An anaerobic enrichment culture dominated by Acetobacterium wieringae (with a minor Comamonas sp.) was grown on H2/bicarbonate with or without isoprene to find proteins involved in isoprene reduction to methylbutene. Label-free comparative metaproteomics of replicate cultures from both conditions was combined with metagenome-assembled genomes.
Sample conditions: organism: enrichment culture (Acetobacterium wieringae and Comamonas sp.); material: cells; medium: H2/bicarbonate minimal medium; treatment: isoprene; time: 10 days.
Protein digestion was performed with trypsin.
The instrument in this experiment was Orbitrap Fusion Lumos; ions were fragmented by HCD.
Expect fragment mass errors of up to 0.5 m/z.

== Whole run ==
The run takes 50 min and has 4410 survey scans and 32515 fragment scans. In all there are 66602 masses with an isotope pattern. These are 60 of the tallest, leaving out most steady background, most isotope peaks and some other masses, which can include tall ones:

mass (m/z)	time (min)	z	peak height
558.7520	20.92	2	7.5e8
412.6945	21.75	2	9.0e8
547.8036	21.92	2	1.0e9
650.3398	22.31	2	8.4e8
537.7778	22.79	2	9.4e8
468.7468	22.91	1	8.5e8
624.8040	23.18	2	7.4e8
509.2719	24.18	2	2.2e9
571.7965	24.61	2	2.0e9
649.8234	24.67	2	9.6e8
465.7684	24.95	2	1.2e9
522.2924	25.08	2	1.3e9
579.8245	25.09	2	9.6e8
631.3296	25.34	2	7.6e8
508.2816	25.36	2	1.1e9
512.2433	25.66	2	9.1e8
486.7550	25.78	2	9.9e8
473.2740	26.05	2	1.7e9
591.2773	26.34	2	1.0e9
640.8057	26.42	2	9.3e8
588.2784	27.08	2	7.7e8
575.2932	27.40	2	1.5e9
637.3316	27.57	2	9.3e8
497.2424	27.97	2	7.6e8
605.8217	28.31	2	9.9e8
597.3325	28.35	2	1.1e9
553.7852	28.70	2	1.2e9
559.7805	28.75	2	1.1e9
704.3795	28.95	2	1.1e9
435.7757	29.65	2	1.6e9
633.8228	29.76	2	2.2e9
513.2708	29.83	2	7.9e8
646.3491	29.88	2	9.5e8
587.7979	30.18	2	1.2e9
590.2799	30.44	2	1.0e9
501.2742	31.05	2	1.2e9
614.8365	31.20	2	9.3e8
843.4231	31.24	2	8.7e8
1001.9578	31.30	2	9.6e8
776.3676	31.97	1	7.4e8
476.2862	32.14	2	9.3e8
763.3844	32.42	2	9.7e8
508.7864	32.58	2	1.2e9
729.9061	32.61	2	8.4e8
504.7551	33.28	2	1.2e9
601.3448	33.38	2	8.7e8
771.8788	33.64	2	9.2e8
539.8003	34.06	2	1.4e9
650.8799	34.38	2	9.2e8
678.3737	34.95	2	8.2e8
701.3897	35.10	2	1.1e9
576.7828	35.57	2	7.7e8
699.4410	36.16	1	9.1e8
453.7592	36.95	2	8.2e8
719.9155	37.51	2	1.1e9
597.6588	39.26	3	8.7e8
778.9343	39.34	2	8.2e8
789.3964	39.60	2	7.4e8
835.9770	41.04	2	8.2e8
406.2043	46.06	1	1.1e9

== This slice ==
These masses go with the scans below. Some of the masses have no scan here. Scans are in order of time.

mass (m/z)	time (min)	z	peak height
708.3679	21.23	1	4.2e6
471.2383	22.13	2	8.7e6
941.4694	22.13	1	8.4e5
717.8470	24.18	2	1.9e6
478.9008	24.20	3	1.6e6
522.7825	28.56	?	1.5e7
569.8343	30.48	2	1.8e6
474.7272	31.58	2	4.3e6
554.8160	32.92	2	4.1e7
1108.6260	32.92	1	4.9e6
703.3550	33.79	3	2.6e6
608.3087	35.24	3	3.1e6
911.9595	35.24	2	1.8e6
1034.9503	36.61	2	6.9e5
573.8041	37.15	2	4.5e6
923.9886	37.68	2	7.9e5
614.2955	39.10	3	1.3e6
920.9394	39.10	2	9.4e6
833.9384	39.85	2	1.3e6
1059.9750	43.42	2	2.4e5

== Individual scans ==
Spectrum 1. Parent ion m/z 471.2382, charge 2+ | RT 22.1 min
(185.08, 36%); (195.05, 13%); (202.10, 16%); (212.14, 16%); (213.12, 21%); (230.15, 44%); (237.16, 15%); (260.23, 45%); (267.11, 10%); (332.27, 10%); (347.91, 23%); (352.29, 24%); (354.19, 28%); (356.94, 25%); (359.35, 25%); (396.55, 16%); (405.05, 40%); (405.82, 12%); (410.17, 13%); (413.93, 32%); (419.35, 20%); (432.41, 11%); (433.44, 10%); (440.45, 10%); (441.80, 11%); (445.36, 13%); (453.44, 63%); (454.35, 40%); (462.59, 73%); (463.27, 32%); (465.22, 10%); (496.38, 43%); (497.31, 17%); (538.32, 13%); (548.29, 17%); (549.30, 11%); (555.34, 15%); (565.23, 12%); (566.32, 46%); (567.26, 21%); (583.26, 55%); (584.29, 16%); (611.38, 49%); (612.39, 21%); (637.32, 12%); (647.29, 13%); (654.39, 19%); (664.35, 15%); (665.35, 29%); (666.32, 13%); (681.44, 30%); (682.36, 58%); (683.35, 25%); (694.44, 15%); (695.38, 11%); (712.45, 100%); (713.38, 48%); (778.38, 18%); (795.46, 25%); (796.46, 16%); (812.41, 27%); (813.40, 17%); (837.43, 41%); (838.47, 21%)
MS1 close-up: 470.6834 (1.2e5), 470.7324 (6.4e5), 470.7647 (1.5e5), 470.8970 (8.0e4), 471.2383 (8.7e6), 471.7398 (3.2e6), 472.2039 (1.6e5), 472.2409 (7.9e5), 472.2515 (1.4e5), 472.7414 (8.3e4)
Top candidate: DNTDHVLK (99%)
Ions assigned:
* 260.23 = y2
* 359.35 = y3
* 496.38 = y4
* 611.38 = y5
* 712.45 = y6
* 356.94 = y6 2+
* 413.93 = y7 2+
* 230.15 = b2
* 583.26 = b5
* 682.36 = b6
* 795.46 = b7
* 694.44 = y6-H2O
* 212.14 = b2-H2O
* 213.12 = b2-NH3
* 565.23 = b5-H2O
* 664.35 = b6-H2O
* 778.38 = b7-NH3
* 202.10 = a2
* 462.59 = prec-H2O 2+
* 497.31 = y4 13C
* 584.29 = b5 13C
* 612.39 = y5 13C
* 683.35 = b6 13C
* 713.38 = y6 13C
* 796.46 = b7 13C

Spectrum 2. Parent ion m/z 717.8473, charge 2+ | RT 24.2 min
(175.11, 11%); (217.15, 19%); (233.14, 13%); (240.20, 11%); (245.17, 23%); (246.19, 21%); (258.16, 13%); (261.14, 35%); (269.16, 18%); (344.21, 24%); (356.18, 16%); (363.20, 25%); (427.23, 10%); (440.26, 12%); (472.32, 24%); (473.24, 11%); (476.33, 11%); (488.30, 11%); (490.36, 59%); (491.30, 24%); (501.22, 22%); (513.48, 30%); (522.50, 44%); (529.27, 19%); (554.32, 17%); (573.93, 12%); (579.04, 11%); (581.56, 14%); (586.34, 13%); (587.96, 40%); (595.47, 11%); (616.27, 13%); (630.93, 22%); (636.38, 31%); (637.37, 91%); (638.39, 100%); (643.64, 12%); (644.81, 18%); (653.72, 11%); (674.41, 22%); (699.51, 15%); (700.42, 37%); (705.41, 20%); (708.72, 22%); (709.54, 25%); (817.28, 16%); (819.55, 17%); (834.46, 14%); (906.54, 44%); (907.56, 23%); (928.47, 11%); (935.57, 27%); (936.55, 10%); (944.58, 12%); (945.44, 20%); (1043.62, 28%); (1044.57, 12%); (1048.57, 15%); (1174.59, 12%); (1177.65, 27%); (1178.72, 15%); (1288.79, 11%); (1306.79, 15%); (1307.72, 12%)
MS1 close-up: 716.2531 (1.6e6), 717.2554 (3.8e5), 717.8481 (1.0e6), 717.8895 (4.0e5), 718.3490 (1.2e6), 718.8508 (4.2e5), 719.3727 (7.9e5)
Top candidate: MEMHSNSKPFVK (99%)
Ions assigned:
* 246.19 = y2
* 490.36 = y4
* 705.41 = y6
* 819.55 = y7
* 906.54 = y8
* 1043.62 = y9
* 522.50 = y9 2+
* 1174.59 = y10
* 587.96 = y10 2+
* 261.14 = b2
* 529.27 = b4
* 616.27 = b5
* 817.28 = b7
* 945.44 = b8
* 595.47 = b10 2+
* 472.32 = y4-H2O
* 928.47 = b8-NH3
* 233.14 = a2
* 501.22 = a4
* 491.30 = y4 13C
* 907.56 = y8 13C
* 1044.57 = y9 13C

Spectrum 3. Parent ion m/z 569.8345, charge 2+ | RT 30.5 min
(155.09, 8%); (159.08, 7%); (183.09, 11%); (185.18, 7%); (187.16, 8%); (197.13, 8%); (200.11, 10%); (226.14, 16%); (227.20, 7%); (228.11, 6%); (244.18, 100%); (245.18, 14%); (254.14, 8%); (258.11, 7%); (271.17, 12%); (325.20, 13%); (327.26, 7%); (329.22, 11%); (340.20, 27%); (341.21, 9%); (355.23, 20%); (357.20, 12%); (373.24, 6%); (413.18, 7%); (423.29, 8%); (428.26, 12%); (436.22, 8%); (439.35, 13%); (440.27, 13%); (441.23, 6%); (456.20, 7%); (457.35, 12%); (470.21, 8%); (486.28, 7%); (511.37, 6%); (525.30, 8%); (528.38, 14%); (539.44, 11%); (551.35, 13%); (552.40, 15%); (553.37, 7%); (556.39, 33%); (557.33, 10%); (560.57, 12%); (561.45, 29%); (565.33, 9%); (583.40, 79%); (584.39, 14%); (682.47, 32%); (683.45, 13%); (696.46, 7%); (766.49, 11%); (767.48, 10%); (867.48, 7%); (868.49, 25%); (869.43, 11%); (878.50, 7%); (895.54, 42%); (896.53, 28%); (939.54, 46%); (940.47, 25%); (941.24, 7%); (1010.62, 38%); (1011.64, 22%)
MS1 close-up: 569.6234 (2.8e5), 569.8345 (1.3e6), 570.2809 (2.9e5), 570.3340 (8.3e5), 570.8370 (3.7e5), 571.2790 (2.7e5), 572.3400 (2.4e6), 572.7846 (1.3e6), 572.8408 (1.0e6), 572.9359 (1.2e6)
Top candidate: KAAWVPLEPK (99%)
Ions assigned:
* 244.18 = y2
* 373.24 = y3
* 486.28 = y4
* 583.40 = y5
* 682.47 = y6
* 868.49 = y7
* 939.54 = y8
* 470.21 = y8 2+
* 1010.62 = y9
* 200.11 = b2
* 271.17 = b3
* 457.35 = b4
* 556.39 = b5
* 327.26 = b6 2+
* 766.49 = b7
* 895.54 = b8
* 226.14 = y2-H2O
* 355.23 = y3-H2O
* 565.33 = y5-H2O
* 183.09 = b2-NH3
* 254.14 = b3-NH3
* 439.35 = b4-H2O
* 440.27 = b4-NH3
* 539.44 = b5-NH3
* 878.50 = b8-NH3
* 528.38 = a5
* 867.48 = a8
* 159.08 = imm(W)
* 557.33 = b5 13C
* 584.39 = y5 13C
* 683.45 = y6 13C
* 869.43 = y7 13C
* 896.53 = b8 13C
* 940.47 = y8 13C
* 1011.64 = y9 13C

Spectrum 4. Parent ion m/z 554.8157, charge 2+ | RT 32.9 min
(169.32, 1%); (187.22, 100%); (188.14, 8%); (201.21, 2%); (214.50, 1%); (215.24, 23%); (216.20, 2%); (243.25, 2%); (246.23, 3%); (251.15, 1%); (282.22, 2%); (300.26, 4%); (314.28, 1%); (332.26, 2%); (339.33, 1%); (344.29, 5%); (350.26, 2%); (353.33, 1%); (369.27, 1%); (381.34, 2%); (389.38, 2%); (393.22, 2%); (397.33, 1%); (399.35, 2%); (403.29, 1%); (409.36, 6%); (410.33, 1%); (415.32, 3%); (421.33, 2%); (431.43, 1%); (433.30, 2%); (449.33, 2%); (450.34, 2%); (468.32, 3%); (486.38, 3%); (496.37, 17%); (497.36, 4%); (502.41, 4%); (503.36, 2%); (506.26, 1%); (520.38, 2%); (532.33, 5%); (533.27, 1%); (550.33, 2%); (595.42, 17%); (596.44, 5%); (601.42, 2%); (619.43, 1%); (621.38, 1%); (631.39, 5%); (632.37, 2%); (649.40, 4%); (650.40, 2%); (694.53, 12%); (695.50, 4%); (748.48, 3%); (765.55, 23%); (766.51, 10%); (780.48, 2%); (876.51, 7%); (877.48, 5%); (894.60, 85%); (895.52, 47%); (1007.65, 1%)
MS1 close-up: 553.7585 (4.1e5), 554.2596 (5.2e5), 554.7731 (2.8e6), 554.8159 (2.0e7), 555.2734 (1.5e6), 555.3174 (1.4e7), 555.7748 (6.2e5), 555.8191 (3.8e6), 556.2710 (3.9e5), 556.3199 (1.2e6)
Top candidate: TIEAVVSYVK (99%)
Ions assigned:
* 246.23 = y2
* 409.36 = y3
* 496.37 = y4
* 595.42 = y5
* 694.53 = y6
* 765.55 = y7
* 894.60 = y8
* 215.24 = b2
* 344.29 = b3
* 415.32 = b4
* 748.48 = y7-NH3
* 876.51 = y8-H2O
* 187.22 = a2
* 486.38 = a5
* 410.33 = y3 13C
* 695.50 = y6 13C
* 766.51 = y7 13C
* 895.52 = y8 13C

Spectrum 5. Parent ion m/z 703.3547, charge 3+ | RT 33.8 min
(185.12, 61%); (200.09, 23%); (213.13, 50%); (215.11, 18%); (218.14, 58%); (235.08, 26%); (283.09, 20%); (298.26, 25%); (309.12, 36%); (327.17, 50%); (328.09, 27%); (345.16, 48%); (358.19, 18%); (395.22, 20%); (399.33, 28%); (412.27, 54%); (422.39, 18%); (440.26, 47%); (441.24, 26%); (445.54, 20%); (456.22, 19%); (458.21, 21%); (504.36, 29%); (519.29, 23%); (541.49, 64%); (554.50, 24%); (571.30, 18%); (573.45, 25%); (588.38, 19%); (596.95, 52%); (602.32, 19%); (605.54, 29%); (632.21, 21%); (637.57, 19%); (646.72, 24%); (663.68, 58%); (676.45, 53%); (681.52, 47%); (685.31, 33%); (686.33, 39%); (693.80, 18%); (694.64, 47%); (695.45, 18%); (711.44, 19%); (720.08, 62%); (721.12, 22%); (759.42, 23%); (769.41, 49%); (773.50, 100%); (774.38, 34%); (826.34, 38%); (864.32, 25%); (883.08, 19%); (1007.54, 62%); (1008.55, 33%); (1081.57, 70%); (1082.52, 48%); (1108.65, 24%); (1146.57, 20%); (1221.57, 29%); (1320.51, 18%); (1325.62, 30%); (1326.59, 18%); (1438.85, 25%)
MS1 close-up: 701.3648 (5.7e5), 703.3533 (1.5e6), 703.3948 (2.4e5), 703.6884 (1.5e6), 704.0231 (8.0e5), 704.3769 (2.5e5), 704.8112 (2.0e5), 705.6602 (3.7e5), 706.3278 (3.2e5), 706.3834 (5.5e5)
Top candidate: ETNILVLDEPTNHLDADAK (99%)
Ions assigned:
* 218.14 = y2
* 519.29 = y5
* 632.21 = y6
* 769.41 = y7
* 1081.57 = y10
* 541.49 = y10 2+
* 1325.62 = y12
* 663.68 = y12 2+
* 1438.85 = y13
* 720.08 = y13 2+
* 826.34 = y15 2+
* 345.16 = b3
* 458.21 = b4
* 571.30 = b5
* 200.09 = y2-H2O
* 213.13 = b2-H2O
* 327.17 = b3-H2O
* 440.26 = b4-H2O
* 1082.52 = y10 13C
* 1326.59 = y12 13C

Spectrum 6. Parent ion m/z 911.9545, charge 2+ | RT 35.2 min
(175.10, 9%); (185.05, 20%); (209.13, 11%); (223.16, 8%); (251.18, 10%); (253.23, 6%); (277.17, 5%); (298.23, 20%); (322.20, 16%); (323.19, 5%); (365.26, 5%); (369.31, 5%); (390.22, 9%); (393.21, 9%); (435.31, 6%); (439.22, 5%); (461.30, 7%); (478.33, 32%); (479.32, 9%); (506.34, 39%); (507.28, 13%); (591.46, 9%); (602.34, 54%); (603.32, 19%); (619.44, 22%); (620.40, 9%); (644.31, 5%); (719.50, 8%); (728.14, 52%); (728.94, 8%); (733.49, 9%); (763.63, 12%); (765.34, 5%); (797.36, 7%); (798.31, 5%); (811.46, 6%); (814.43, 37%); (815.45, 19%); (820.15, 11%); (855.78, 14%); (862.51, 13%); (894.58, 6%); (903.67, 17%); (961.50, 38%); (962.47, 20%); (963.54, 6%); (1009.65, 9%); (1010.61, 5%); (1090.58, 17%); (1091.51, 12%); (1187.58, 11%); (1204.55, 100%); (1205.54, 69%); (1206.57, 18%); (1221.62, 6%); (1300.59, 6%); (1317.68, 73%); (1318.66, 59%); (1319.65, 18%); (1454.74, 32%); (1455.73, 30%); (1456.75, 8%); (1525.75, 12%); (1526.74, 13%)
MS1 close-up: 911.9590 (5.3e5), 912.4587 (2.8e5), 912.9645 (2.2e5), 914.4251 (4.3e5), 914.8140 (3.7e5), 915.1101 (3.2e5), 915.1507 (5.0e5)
Top candidate: IALAHLNEFPDYYTR (90%)
Ions assigned:
* 175.10 = y1
* 439.22 = y3
* 602.34 = y4
* 814.43 = y6
* 961.50 = y7
* 1090.58 = y8
* 1204.55 = y9
* 1317.68 = y10
* 1454.74 = y11
* 728.14 = y11 2+
* 1525.75 = y12
* 763.63 = y12 2+
* 820.15 = y13 2+
* 855.78 = y14 2+
* 185.05 = b2
* 298.23 = b3
* 369.31 = b4
* 506.34 = b5
* 619.44 = b6
* 733.49 = b7
* 862.51 = b8
* 1009.65 = b9
* 1221.62 = b11
* 797.36 = y6-NH3
* 1187.58 = y9-NH3
* 1300.59 = y10-NH3
* 478.33 = a5
* 591.46 = a6
* 507.28 = b5 13C
* 603.32 = y4 13C
* 620.40 = b6 13C
* 815.45 = y6 13C
* 962.47 = y7 13C
* 1010.61 = b9 13C
* 1091.51 = y8 13C
* 1205.54 = y9 13C
* 1318.66 = y10 13C
* 1455.73 = y11 13C
* 1526.74 = y12 13C

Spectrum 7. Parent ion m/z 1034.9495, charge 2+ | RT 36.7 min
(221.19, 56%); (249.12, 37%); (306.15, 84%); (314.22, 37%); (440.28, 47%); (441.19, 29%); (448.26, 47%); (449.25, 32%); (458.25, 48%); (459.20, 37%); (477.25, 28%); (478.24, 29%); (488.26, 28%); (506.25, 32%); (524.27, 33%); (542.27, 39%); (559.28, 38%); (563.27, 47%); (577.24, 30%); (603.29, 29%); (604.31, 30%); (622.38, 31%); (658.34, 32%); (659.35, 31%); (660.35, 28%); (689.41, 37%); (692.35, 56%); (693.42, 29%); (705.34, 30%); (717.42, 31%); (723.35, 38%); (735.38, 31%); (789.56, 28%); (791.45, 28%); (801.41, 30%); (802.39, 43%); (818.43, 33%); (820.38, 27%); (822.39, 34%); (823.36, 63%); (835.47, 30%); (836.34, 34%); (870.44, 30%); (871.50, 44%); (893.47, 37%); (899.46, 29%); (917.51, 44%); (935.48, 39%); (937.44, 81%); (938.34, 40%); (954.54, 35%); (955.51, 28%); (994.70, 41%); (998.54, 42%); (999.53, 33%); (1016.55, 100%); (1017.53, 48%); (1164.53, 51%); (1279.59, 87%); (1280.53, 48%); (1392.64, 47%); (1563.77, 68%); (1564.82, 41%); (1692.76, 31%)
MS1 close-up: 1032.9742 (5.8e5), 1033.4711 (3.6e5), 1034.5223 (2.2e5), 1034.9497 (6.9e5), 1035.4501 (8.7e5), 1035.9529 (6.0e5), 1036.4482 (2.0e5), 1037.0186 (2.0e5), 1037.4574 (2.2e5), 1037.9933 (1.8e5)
Top candidate: TFGAEGNLDNINMEDWDK (99%)
Ions assigned:
* 448.26 = y3
* 692.35 = y5
* 823.36 = y6
* 937.44 = y7
* 1164.53 = y9
* 1279.59 = y10
* 1392.64 = y11
* 1563.77 = y13
* 1692.76 = y14
* 249.12 = b2
* 306.15 = b3
* 506.25 = b5
* 488.26 = b5-H2O
* 221.19 = a2
* 478.24 = a5
* 563.27 = y4 or b6
* 693.42 = y5 13C
* 938.34 = y7 13C
* 1280.53 = y10 13C
* 1564.82 = y13 13C

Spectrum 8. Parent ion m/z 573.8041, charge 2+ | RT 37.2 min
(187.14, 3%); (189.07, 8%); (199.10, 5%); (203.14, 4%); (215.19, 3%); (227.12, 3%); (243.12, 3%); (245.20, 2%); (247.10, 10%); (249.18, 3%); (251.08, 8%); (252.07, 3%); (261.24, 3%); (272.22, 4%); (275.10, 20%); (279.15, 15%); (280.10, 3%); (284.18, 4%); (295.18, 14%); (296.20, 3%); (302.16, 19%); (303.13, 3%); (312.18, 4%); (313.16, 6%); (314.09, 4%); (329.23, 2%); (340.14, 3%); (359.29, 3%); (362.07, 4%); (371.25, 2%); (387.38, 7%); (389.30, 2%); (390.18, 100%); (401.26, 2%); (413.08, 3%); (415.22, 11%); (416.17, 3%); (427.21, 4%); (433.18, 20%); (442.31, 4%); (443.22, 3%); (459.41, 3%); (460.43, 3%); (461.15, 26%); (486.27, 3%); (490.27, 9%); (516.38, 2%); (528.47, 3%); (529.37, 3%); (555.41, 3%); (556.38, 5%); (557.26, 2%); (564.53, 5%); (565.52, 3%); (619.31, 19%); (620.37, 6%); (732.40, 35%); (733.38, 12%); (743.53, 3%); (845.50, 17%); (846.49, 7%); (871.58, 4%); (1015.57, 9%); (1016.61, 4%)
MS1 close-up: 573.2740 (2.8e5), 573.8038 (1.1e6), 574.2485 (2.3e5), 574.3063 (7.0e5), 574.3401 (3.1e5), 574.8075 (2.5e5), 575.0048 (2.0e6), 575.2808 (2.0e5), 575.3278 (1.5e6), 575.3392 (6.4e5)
Top candidate: MGLILEMSPR (99%)
Ions assigned:
* 272.22 = y2
* 359.29 = y3
* 490.27 = y4
* 619.31 = y5
* 732.40 = y6
* 845.50 = y7
* 1015.57 = y9
* 189.07 = b2
* 302.16 = b3
* 415.22 = b4
* 528.47 = b5
* 284.18 = b3-H2O
* 416.17 = b4 13C
* 620.37 = y5 13C
* 733.38 = y6 13C
* 846.49 = y7 13C
* 1016.61 = y9 13C

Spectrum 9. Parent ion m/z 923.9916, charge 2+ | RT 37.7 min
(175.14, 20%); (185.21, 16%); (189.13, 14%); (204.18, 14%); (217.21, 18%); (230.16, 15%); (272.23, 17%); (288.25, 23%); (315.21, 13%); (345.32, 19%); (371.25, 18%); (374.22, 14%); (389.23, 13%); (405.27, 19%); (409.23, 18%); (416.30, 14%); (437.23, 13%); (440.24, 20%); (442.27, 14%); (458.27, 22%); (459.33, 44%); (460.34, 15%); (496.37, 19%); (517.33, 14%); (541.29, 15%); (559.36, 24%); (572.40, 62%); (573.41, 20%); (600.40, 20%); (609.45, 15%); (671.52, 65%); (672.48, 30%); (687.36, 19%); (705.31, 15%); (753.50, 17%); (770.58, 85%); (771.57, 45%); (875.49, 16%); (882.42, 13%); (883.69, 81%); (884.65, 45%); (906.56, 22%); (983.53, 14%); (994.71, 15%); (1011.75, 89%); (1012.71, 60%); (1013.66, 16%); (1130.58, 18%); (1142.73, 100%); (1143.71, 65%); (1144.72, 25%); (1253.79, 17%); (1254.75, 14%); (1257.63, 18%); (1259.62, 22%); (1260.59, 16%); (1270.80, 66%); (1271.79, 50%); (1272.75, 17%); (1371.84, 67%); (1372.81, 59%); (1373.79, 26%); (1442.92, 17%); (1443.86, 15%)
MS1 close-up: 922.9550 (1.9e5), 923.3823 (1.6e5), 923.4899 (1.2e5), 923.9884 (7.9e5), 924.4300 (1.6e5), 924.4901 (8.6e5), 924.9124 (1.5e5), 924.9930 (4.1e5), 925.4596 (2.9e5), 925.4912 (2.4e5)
Top candidate: STTDATQMQIVVINGLR (99%)
Ions assigned:
* 175.14 = y1
* 288.25 = y2
* 345.32 = y3
* 459.33 = y4
* 572.40 = y5
* 671.52 = y6
* 770.58 = y7
* 883.69 = y8
* 1011.75 = y9
* 1142.73 = y10
* 1270.80 = y11
* 1371.84 = y12
* 1442.92 = y13
* 189.13 = b2
* 405.27 = b4
* 705.31 = b7
* 753.50 = y7-NH3
* 994.71 = y9-NH3
* 1253.79 = y11-NH3
* 272.23 = b3-H2O
* 458.27 = b5-H2O
* 559.36 = b6-H2O
* 687.36 = b7-H2O
* 1257.63 = b12-H2O
* 442.27 = y4-NH3 or y8 2+
* 460.34 = y4 13C
* 573.41 = y5 13C
* 672.48 = y6 13C
* 771.57 = y7 13C
* 884.65 = y8 13C
* 1012.71 = y9 13C
* 1143.71 = y10 13C
* 1254.75 = y11-NH3 13C
* 1271.79 = y11 13C
* 1372.81 = y12 13C
* 1443.86 = y13 13C

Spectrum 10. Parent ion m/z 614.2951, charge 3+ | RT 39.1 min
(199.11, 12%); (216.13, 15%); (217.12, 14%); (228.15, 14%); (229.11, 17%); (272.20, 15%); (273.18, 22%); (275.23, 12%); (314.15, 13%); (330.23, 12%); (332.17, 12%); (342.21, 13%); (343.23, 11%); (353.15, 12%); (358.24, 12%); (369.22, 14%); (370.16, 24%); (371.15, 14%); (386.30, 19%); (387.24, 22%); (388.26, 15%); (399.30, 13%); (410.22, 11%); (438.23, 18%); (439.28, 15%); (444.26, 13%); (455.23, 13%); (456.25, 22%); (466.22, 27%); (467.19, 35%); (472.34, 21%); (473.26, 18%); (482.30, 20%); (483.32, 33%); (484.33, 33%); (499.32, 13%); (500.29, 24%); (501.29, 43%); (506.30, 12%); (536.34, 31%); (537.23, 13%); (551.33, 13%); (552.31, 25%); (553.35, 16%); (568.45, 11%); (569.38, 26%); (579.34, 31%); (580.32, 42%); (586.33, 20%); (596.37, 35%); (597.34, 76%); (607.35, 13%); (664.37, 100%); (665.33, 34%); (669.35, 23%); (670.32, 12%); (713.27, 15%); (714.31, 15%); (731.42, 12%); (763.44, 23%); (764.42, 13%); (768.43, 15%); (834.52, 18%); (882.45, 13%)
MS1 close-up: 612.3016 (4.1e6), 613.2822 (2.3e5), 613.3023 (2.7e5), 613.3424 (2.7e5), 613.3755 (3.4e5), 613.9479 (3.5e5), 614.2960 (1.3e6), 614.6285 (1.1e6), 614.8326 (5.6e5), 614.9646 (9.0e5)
Top candidate: DTDLNTAFEAVGAFNAGK (99%)
Ions assigned:
* 275.23 = y3
* 536.34 = y5
* 607.35 = y6
* 664.37 = y7
* 763.44 = y8
* 834.52 = y9
* 482.30 = y10 2+
* 332.17 = b3
* 731.42 = b7
* 199.11 = b2-H2O
* 314.15 = b3-H2O
* 714.31 = b7-NH3
* 580.32 = b11-H2O 2+
* 537.23 = y5 13C
* 665.33 = y7 13C
* 764.42 = y8 13C

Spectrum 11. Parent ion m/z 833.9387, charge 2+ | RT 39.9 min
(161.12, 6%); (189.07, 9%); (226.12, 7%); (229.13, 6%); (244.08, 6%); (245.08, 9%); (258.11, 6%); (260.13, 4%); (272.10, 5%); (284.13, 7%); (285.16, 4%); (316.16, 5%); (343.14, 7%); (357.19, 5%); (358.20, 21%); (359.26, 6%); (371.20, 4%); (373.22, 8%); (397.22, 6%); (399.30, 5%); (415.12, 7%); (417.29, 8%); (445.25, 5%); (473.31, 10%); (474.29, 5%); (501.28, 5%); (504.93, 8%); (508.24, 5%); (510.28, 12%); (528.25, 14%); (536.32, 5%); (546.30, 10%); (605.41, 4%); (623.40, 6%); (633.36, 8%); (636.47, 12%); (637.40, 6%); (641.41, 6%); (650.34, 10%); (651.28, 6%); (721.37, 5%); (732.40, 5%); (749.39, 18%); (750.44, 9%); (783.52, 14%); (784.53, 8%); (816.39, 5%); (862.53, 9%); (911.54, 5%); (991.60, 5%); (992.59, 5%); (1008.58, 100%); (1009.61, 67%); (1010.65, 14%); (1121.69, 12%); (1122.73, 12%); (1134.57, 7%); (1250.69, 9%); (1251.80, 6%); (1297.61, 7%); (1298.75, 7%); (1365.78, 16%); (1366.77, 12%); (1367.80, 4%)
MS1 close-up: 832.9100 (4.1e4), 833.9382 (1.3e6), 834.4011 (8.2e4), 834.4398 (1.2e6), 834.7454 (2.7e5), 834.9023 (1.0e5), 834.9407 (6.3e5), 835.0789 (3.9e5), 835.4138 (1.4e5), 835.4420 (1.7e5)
Top candidate: TSIDELPQFYNVLK (99%)
Ions assigned:
* 260.13 = y2
* 473.31 = y4
* 636.47 = y5
* 783.52 = y6
* 911.54 = y7
* 1008.58 = y8
* 504.93 = y8 2+
* 1121.69 = y9
* 1250.69 = y10
* 1365.78 = y11
* 189.07 = b2
* 417.29 = b4
* 546.30 = b5
* 991.60 = y8-NH3
* 284.13 = b3-H2O
* 399.30 = b4-H2O
* 528.25 = b5-H2O
* 641.41 = b6-H2O
* 161.12 = a2
* 637.40 = y5 13C
* 784.53 = y6 13C
* 1009.61 = y8 13C
* 1251.80 = y10 13C
* 1366.77 = y11 13C

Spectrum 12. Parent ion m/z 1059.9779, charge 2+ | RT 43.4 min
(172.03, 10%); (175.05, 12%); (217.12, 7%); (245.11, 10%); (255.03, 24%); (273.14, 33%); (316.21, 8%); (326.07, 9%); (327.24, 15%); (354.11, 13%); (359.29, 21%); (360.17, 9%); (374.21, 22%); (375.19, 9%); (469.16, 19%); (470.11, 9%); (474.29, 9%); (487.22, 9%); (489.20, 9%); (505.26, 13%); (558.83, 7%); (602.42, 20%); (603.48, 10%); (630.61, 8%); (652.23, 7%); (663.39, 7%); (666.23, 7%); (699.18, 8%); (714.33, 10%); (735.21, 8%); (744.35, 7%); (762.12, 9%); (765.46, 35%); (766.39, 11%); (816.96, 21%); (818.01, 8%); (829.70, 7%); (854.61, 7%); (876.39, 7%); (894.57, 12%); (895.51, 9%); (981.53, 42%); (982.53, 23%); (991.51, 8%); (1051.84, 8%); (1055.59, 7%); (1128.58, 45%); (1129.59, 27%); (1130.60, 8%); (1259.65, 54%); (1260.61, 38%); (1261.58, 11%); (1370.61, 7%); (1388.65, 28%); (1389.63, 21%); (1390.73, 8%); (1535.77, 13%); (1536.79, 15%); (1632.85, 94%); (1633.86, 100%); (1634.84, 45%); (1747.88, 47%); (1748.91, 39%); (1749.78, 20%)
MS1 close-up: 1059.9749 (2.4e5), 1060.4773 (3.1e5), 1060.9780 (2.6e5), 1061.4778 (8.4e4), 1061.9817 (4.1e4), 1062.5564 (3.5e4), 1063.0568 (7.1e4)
Top candidate: GNTVDPFEMFSEYGADALR (99%)
Ions assigned:
* 175.05 = y1
* 359.29 = y3
* 474.29 = y4
* 602.42 = y6
* 765.46 = y7
* 894.57 = y8
* 981.53 = y9
* 1128.58 = y10
* 1259.65 = y11
* 630.61 = y11 2+
* 1388.65 = y12
* 1535.77 = y13
* 1632.85 = y14
* 816.96 = y14 2+
* 1747.88 = y15
* 172.03 = b2
* 273.14 = b3
* 487.22 = b5
* 991.51 = b9
* 876.39 = y8-H2O
* 1370.61 = y12-H2O
* 255.03 = b3-H2O
* 354.11 = b4-H2O
* 469.16 = b5-H2O
* 714.33 = b7-NH3
* 245.11 = a3
* 603.48 = y6 13C
* 766.39 = y7 13C
* 982.53 = y9 13C
* 1129.59 = y10 13C
* 1260.61 = y11 13C
* 1389.63 = y12 13C
* 1536.79 = y13 13C
* 1633.86 = y14 13C
* 1748.91 = y15 13C

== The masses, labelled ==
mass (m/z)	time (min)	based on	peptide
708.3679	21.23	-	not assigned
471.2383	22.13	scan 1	DNTDHVLK
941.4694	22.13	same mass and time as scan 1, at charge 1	DNTDHVLK
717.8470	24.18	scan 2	MEMHSNSKPFVK
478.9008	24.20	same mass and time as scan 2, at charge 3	MEMHSNSKPFVK
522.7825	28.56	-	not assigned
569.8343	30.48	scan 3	KAAWVPLEPK
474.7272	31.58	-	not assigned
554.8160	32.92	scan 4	TIEAVVSYVK
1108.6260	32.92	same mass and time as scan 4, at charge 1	TIEAVVSYVK
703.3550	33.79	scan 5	ETNILVLDEPTNHLDADAK
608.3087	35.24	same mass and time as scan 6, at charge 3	IALAHLNEFPDYYTR
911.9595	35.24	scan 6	IALAHLNEFPDYYTR
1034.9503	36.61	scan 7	TFGAEGNLDNINMEDWDK
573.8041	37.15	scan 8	MGLILEMSPR
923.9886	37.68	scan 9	STTDATQMQIVVINGLR
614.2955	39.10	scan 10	DTDLNTAFEAVGAFNAGK
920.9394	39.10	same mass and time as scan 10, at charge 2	DTDLNTAFEAVGAFNAGK
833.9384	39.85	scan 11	TSIDELPQFYNVLK
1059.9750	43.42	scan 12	GNTVDPFEMFSEYGADALR